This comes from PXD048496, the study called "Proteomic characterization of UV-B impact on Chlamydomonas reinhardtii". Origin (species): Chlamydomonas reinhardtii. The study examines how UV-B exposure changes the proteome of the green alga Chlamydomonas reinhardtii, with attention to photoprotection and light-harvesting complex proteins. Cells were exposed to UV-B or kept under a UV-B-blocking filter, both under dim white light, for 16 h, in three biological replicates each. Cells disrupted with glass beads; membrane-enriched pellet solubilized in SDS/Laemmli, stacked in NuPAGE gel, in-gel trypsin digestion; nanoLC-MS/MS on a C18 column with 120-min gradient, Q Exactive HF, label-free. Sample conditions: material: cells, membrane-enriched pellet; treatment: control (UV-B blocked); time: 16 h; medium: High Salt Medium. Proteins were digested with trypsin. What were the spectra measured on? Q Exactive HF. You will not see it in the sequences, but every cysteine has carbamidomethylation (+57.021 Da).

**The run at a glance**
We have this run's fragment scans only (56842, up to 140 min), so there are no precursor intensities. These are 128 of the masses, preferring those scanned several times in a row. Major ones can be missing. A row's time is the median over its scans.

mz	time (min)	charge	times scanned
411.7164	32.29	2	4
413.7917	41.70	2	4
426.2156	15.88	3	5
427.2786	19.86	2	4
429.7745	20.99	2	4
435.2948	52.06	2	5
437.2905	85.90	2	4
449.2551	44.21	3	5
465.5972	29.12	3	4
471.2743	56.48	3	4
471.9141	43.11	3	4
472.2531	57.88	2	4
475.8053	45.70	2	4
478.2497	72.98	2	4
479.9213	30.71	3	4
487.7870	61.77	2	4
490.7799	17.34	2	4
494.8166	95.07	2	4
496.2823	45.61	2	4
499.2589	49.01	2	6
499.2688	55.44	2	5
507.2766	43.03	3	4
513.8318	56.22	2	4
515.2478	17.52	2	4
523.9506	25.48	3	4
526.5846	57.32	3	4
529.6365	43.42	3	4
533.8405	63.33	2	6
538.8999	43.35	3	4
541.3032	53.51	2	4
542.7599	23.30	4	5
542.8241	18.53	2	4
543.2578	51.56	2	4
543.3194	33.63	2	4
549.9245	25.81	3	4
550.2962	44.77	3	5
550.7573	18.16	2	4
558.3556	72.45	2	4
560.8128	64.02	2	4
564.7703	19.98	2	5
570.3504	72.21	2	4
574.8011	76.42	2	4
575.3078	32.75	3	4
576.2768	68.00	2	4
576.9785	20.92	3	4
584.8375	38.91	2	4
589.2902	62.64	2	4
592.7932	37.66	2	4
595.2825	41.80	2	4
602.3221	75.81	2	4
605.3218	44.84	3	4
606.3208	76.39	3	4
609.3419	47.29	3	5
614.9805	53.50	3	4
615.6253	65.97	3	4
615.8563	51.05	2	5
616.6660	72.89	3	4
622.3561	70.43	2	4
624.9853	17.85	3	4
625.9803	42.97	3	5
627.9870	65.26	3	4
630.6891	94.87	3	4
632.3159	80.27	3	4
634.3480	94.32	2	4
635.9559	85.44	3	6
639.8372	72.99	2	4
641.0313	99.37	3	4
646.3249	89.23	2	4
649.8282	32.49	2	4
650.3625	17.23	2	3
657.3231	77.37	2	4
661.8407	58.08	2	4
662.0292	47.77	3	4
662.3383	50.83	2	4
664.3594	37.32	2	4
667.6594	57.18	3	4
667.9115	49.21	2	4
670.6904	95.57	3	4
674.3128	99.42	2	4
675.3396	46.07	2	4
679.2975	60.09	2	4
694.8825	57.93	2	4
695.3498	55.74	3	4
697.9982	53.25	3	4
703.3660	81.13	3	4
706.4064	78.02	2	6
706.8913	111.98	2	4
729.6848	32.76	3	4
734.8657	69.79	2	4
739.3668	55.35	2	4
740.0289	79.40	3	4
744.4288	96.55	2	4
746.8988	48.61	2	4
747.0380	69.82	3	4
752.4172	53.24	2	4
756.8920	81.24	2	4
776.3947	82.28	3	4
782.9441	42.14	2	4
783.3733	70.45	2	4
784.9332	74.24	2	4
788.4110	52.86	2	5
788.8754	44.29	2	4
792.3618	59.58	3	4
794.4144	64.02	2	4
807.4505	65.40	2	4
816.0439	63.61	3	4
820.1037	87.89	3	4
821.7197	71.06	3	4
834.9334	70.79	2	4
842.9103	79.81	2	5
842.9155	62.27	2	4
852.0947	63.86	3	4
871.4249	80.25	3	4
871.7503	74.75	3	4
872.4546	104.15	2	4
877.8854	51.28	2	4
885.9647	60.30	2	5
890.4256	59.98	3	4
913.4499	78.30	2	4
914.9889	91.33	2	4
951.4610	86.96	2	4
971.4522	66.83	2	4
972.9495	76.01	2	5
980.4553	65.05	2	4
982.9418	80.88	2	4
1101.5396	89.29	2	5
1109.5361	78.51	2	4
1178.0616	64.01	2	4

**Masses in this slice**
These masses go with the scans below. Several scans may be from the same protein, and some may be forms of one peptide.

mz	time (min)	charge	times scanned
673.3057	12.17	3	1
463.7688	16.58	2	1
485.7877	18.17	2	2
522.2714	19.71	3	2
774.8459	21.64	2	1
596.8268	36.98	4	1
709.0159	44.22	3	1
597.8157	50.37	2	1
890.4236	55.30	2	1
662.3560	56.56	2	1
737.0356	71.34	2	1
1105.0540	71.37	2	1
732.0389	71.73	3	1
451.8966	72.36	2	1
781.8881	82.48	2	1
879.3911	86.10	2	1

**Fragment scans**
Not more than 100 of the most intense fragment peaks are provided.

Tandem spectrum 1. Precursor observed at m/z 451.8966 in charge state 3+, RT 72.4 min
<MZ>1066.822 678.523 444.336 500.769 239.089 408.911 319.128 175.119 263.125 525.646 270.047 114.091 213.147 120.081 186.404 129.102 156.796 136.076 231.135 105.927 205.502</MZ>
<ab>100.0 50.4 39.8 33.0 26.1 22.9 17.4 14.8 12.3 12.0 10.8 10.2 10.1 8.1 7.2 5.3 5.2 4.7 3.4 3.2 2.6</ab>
Best hit: none found

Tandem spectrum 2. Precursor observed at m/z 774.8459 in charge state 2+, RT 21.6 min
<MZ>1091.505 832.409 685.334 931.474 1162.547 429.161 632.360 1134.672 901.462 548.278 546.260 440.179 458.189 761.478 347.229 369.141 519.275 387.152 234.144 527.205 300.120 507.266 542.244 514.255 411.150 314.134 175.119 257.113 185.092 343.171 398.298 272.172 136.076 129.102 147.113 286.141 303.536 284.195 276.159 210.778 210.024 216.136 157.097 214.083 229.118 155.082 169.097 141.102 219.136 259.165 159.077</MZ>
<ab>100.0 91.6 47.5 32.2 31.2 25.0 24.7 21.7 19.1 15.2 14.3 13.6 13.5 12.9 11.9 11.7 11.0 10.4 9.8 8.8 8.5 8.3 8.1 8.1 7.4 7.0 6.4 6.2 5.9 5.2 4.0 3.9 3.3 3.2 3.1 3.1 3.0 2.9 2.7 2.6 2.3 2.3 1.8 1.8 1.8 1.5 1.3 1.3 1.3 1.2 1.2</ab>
Best hit: [Formyl]-GVDSACVFHNASTR [85%]
From: glutamate-5-semialdehyde dehydrogenase (CHLRE_03g146527v5, A0A2K3DVH9)
Peak identities:
157.10 → a2
159.08 → int. SA
175.12 → y1
185.09 → b2
300.12 → b3
369.14 → b4-H2O
387.15 → b4
440.18 → b5-H2O
458.19 → b5
546.26 → y9²⁺
548.28 → y5
685.33 → y6
832.41 → y7
931.47 → y8
1091.51 → y9
1162.55 → y10

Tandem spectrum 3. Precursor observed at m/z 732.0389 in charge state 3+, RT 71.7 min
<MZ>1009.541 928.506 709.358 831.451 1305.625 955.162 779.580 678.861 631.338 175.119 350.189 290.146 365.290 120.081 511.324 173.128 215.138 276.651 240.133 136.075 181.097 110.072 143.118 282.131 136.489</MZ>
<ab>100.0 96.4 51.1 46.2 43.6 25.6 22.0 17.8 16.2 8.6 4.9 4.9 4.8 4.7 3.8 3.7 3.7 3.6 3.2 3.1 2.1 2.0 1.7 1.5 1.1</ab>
Best hit: VTGFEGLGKDDFPTVVLEDR [90%]
From: Uncharacterized protein (CHLRE_17g717750v5, A8JIF2)
Peak identities:
120.08 → F immonium
173.13 → a2
175.12 → y1
240.13 → b3-H2O
290.15 → y2
631.34 → y5
831.45 → y7
928.51 → y8
1305.63 → y11

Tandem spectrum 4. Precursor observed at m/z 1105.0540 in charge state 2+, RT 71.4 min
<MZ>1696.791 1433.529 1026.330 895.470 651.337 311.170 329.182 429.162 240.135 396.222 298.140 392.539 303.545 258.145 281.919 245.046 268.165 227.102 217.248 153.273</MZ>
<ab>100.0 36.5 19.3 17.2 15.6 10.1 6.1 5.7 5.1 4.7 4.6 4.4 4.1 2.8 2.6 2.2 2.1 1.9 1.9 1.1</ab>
Best hit: GVTALAPEAQNFDLMYNQVK [90%]
From: Phosphoribulokinase, chloroplastic (PRKA, P19824)
Peak identities:
227.10 → int. PE
240.14 → b3-H2O
258.15 → b3
298.14 → int. APE
311.17 → b4-H2O
329.18 → b4
895.47 → y7
1696.79 → y14

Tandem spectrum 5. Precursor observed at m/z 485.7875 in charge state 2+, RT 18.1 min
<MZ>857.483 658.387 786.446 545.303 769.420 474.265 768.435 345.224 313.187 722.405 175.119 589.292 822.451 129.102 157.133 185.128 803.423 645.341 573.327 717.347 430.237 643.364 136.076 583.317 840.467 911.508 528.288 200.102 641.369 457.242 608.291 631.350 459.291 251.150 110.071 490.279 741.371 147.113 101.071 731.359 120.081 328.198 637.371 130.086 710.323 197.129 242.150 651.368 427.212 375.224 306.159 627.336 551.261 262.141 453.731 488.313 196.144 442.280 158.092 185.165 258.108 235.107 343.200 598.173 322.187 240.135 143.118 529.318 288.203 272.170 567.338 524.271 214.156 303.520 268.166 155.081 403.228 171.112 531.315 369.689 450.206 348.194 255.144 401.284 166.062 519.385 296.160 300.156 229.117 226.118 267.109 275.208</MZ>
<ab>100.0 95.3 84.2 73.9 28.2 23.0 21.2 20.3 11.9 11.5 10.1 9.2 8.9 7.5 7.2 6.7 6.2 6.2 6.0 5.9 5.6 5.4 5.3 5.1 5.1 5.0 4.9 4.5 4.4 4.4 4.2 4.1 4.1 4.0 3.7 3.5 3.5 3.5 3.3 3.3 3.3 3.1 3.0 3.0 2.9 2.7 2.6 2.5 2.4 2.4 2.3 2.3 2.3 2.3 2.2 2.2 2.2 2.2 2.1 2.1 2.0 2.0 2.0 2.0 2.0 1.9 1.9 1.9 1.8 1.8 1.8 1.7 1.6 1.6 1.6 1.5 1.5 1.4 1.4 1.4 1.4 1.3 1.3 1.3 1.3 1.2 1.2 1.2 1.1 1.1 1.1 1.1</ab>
Best hit: IAQLAEGIR [99%]
From: glutamate-5-semialdehyde dehydrogenase (CHLRE_03g146527v5, A0A2K3DVH9)
Peak identities:
101.07 → Q immonium
143.12 → int. GI-CO
157.13 → a2
158.09 → y1-NH3
171.11 → int. GI
175.12 → y1
185.13 → b2
200.10 → int. AQ
214.16 → int. QL-CO
242.15 → int. QL
258.11 → int. AEG
288.20 → y2
296.16 → b3-NH3
300.16 → int. EGI
313.19 → b3
328.20 → y3-NH3
345.22 → y3
457.24 → y4-NH3
474.27 → y4
545.30 → y5
658.39 → y6
768.44 → y7-H2O
769.42 → y7-NH3
786.45 → y7
857.48 → y8

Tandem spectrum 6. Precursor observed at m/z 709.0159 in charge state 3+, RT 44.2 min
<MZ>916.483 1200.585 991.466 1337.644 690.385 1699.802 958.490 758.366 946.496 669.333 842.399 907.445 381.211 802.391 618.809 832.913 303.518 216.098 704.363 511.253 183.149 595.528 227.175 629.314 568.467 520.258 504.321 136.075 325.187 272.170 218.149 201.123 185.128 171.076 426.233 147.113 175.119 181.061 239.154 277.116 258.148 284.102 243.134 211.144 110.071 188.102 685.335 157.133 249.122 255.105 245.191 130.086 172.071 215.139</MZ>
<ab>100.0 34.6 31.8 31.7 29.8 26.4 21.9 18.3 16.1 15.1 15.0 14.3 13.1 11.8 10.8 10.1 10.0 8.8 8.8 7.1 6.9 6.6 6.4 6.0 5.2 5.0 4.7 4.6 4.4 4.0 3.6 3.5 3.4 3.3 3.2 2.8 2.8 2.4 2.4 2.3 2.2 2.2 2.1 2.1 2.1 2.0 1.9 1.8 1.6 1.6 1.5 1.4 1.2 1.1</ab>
Best hit: TNPINTFHNQSLTFEYAK [99%]
From: DNA-directed RNA polymerase (rpoA, A0A218N9C3)
Peak identities:
110.07 → H immonium
130.09 → y1-NH3
136.08 → Y immonium
147.11 → y1
183.15 → int. PI-CO
188.10 → a2
201.12 → y2-NH3
211.14 → int. PI
215.14 → int. LT
216.10 → b2
218.15 → y2
249.12 → int. TF
277.12 → int. FE
325.19 → int. NPI
381.21 → y3
426.23 → b4
511.25 → b9-H2O²⁺
520.26 → b9²⁺
669.33 → y11²⁺
758.37 → y6
907.45 → b8-H2O
958.49 → y8
1200.59 → y10
1337.64 → y11
1699.80 → y14

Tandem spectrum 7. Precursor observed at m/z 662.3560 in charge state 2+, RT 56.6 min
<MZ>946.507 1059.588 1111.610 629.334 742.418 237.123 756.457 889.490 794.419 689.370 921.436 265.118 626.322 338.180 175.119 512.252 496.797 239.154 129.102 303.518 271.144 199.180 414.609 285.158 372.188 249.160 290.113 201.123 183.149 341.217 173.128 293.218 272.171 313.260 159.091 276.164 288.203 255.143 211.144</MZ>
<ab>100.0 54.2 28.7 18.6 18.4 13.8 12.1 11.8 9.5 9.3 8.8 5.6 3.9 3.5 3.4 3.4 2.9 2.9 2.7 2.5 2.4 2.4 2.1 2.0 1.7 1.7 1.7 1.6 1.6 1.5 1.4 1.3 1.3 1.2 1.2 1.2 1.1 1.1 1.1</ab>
Best hit: TYIGFLSVNGPR [99%]
From: DNA-directed RNA polymerase (rpoA, A0A218N9C3)
Peak identities:
173.13 → int. LS-CO
175.12 → y1
201.12 → int. LS
237.12 → a2
255.14 → y2-NH3
265.12 → b2
272.17 → y2
629.33 → y6
742.42 → y7
889.49 → y8
946.51 → y9
1059.59 → y10

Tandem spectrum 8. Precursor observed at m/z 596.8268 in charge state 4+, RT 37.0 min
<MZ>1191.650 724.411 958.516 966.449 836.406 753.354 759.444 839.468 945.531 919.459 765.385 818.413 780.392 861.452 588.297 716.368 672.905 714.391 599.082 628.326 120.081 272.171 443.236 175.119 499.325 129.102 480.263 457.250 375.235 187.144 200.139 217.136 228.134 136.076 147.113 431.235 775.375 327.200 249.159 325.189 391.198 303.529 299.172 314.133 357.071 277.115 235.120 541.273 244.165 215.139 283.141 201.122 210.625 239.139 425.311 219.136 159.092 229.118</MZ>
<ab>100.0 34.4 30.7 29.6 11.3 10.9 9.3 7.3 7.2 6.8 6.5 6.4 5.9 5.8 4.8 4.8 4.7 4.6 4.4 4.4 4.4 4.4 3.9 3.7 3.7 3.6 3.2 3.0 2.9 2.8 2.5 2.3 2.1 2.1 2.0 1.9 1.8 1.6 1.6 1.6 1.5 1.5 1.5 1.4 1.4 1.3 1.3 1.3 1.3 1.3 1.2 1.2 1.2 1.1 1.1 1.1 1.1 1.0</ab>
Best hit: LDLKPGAGSFAAGAVAPHPGINPAR [90%]
From: Ubiquinol oxidase (AOX1, O65000)
Peak identities:
120.08 → F immonium
175.12 → y1
201.12 → a2
228.13 → int. GAV
229.12 → b2
283.14 → int. NPA
299.17 → int. AGAV
325.19 → int. INP
431.24 → y8²⁺
457.25 → y4
724.41 → y7
839.47 → b9
861.45 → y8
958.52 → y9

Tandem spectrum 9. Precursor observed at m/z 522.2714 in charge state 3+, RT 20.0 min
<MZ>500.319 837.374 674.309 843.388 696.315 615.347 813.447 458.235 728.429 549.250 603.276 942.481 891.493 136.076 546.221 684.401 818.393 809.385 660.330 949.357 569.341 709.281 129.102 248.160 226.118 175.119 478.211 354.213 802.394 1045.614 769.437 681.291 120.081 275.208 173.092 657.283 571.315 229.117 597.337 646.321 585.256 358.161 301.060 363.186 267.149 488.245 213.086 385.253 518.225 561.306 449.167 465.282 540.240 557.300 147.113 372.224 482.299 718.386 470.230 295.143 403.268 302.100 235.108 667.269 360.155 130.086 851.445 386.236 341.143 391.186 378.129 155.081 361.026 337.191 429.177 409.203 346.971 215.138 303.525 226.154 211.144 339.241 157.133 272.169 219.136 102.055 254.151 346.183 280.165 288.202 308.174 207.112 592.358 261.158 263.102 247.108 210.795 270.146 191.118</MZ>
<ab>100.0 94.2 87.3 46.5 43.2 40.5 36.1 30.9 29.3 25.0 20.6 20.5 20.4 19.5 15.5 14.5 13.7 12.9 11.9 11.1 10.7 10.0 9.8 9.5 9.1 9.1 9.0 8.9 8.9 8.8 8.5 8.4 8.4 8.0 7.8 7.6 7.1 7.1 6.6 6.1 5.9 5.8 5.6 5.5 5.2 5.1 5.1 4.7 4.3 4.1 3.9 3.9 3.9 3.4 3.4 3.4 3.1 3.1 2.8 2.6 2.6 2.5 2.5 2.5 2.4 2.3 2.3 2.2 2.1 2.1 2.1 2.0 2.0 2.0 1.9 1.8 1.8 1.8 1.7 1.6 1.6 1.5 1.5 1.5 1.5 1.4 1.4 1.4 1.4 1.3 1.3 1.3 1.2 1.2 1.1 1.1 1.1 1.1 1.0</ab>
Best hit: KPDFDAYIDPQKK [99%]
From: Phosphoribulokinase, chloroplastic (PRKA, P19824)
Peak identities:
120.08 → F immonium
129.10 → y1-H2O
130.09 → y1-NH3
136.08 → Y immonium
147.11 → y1
207.11 → int. AY-CO
213.09 → int. PD
226.12 → int. PQ
226.15 → b2
229.12 → int. ID
235.11 → int. AY
263.10 → int. DF
275.21 → y2
308.17 → y5²⁺
341.14 → int. DPQ
354.21 → int. PQK
360.16 → int. PDF
378.13 → int. DFD
385.25 → y3-H2O
386.24 → y3-NH3
403.27 → y3
449.17 → int. DFDA
488.25 → b4
500.32 → y4
546.22 → int. PDFDA
597.34 → y5-H2O
603.28 → b5
615.35 → y5
646.32 → a6
657.28 → b6-NH3
674.31 → b6
709.28 → int. PDFDAY
728.43 → y6
809.39 → a7
837.37 → b7
891.49 → y7

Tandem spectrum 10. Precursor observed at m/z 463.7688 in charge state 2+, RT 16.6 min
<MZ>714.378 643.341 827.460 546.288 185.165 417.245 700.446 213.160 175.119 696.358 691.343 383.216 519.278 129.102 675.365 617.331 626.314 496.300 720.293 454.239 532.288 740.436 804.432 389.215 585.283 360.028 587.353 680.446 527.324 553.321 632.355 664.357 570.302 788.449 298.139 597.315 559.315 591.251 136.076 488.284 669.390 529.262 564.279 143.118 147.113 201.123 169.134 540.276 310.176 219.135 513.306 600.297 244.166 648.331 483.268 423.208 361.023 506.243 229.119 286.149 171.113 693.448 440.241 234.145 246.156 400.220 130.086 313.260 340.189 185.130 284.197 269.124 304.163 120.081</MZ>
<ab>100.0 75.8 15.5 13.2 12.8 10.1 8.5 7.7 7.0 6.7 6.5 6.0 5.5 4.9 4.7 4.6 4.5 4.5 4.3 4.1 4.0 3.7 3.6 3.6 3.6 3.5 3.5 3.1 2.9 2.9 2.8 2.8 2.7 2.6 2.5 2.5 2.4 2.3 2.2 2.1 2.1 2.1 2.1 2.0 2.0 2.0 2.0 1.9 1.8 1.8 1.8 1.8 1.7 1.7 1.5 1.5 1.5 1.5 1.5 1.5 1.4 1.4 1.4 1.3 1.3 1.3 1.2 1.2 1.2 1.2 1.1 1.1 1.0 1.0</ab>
Best hit: VIAPEIER [99%]
From: Thioredoxin f1 (TRXf1, Q84XR8)
Peak identities:
175.12 → y1
185.13 → int. IA
185.17 → a2
213.16 → b2
284.20 → b3
286.15 → y2-H2O
298.14 → int. APE
304.16 → y2
340.19 → int. PEI
400.22 → y3-NH3
417.25 → y3
529.26 → y4-NH3
546.29 → y4
626.31 → y5-NH3
643.34 → y5
714.38 → y6
827.46 → y7

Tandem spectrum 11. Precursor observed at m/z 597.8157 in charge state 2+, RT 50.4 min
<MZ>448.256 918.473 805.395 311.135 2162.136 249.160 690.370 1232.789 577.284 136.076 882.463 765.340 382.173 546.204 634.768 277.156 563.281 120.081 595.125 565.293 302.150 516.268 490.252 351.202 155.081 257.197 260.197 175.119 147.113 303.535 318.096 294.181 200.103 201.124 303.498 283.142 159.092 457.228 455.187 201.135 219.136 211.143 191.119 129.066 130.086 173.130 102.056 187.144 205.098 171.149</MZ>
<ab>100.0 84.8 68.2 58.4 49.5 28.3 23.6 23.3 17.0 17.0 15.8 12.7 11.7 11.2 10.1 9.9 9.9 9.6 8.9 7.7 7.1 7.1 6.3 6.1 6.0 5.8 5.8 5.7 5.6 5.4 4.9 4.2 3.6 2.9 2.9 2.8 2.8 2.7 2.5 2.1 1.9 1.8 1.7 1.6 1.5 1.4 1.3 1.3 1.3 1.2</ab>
Best hit: IYLDISDDIK [99%]
From: Phosphoribulokinase, chloroplastic (PRKA, P19824)
Peak identities:
130.09 → y1-NH3
136.08 → Y immonium
147.11 → y1
249.16 → a2
260.20 → y2
277.16 → b2
318.10 → int. SDD
490.25 → y4
577.28 → y5
690.37 → y6
805.40 → y7
918.47 → y8

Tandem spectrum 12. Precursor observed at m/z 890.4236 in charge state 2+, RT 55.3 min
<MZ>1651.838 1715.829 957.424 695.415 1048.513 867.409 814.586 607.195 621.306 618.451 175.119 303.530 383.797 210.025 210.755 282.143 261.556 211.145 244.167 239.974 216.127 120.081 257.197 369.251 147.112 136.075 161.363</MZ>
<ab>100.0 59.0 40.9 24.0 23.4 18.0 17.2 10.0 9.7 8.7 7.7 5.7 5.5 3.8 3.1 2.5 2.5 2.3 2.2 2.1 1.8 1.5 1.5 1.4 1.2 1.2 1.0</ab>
Best hit: none found

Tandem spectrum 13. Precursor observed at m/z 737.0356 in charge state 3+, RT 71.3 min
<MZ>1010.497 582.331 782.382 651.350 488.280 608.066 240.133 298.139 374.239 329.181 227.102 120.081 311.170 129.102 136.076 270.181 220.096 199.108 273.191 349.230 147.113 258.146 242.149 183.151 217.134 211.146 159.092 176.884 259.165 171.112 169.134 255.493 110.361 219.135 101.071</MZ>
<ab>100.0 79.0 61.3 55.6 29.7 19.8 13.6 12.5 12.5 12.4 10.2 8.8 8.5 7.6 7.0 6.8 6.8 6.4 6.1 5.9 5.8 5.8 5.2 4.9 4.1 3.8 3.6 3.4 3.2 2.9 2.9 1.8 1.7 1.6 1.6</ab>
Best hit: GVTALAPEAQNFDLMYNQVK [90%]
From: Phosphoribulokinase, chloroplastic (PRKA, P19824)
Peak identities:
101.07 → Q immonium
120.08 → F immonium
129.10 → a2
136.08 → Y immonium
147.11 → y1
199.11 → int. PE-CO
227.10 → int. PE
240.13 → b3-H2O
258.15 → b3
298.14 → int. APE
311.17 → b4-H2O
329.18 → b4
374.24 → y3
488.28 → y4
651.35 → y5
782.38 → y6
1010.50 → y8

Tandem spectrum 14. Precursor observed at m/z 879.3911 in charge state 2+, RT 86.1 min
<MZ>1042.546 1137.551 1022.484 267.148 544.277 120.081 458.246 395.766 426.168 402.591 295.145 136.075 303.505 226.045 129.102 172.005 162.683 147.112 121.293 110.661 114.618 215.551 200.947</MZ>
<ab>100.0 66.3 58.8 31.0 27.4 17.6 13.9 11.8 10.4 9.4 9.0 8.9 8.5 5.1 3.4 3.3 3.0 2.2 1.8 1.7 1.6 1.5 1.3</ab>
Best hit: FFYDYSLYDSYFK [90%]
From: Uncharacterized protein (CHLRE_09g395350v5, A0A2K3DD83)
Peak identities:
120.08 → F immonium
129.10 → y1-H2O
136.08 → Y immonium
147.11 → y1
267.15 → a2
295.15 → b2
426.17 → int. FYD
544.28 → y4
1022.48 → y8

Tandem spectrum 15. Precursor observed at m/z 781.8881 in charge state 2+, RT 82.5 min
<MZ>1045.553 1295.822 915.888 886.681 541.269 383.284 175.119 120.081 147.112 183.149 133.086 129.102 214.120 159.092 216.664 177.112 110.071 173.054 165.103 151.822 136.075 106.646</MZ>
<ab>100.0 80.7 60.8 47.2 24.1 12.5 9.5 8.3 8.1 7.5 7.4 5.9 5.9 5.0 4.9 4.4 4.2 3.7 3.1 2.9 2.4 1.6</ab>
Best hit: no peptide assigned

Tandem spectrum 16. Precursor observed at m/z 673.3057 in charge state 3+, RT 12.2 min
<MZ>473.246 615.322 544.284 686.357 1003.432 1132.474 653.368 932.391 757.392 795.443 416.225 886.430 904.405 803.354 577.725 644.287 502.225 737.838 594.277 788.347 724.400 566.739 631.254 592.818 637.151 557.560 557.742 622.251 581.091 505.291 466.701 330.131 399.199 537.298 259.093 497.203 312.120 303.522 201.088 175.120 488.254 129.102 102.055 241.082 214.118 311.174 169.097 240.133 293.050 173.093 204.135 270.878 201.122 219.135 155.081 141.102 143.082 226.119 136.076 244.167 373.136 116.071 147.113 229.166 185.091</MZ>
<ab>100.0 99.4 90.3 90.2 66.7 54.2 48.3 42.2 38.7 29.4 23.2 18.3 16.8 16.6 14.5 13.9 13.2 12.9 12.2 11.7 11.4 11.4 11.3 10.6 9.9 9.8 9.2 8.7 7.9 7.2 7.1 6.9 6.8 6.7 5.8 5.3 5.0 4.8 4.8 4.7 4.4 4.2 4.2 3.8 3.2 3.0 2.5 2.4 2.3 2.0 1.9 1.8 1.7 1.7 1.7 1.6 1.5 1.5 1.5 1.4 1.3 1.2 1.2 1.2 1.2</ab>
Best hit: GSSQKGEEEAEEAAAAGPSGR [99%]
From: Uncharacterized protein (CHLRE_16g649600v5, A8J9J7)
Peak identities:
102.06 → E immonium
143.08 → int. AA
155.08 → int. GP
173.09 → int. EA-CO
175.12 → y1
185.09 → int. PS
201.09 → int. EA
214.12 → int. AAA
226.12 → int. AGP
241.08 → int. EE-H2O
259.09 → int. EE
312.12 → int. EEA-H2O
330.13 → int. EEA
399.20 → y4-NH3
416.23 → y4
466.70 → b9²⁺
473.25 → y5
488.25 → b5
502.23 → b10²⁺
544.28 → y6
557.74 → b11-H2O²⁺
566.74 → b11²⁺
615.32 → y7
622.25 → b12-H2O²⁺
631.25 → b12²⁺
686.36 → y8
757.39 → y9
803.35 → b8
886.43 → y10
904.41 → a9
932.39 → b9
1003.43 → b10
1132.47 → b11

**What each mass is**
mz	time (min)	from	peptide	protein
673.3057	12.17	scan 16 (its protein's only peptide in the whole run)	GSSQKGEEEAEEAAAAGPSGR	Uncharacterized protein (A8J9J7) (rests on one peptide)
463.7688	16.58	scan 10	VIAPEIER	TRXf1
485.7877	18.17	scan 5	IAQLAEGIR	glutamate-5-semialdehyde dehydrogenase (A0A2K3DVH9)
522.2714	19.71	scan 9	KPDFDAYIDPQKK	PRKA
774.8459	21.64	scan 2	[Formyl]-GVDSACVFHNASTR	glutamate-5-semialdehyde dehydrogenase (A0A2K3DVH9)
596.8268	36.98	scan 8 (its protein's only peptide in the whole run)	LDLKPGAGSFAAGAVAPHPGINPAR	AOX1 (rests on one peptide)
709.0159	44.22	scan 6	TNPINTFHNQSLTFEYAK	rpoA
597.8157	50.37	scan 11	IYLDISDDIK	PRKA
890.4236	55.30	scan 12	unlabelled	-
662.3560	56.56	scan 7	TYIGFLSVNGPR	rpoA
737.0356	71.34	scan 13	GVTALAPEAQNFDLMYNQVK	PRKA
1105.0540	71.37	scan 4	GVTALAPEAQNFDLMYNQVK	PRKA
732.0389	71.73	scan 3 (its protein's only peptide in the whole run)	VTGFEGLGKDDFPTVVLEDR	Uncharacterized protein (A8JIF2) (rests on one peptide)
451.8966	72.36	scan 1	unlabelled	-
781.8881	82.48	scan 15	unlabelled	-
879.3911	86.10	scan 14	FFYDYSLYDSYFK	Uncharacterized protein (A0A2K3DD83)

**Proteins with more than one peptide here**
- Scans 2 and 5: 2 peptides of glutamate-5-semialdehyde dehydrogenase (CHLRE_03g146527v5, A0A2K3DVH9). These scans cover residues 283-291 and 559-572 of its 664 residues.
- Scans 4, 9, 11 and 13: 3 peptides of Phosphoribulokinase, chloroplastic (PRKA, P19824). These scans cover residues 102-121, 174-183 and 210-222 of its 375 residues.
- Scans 6 and 7: 2 peptides of DNA-directed RNA polymerase (rpoA, A0A218N9C3). These scans cover residues 120-131 and 531-548 of its 737 residues.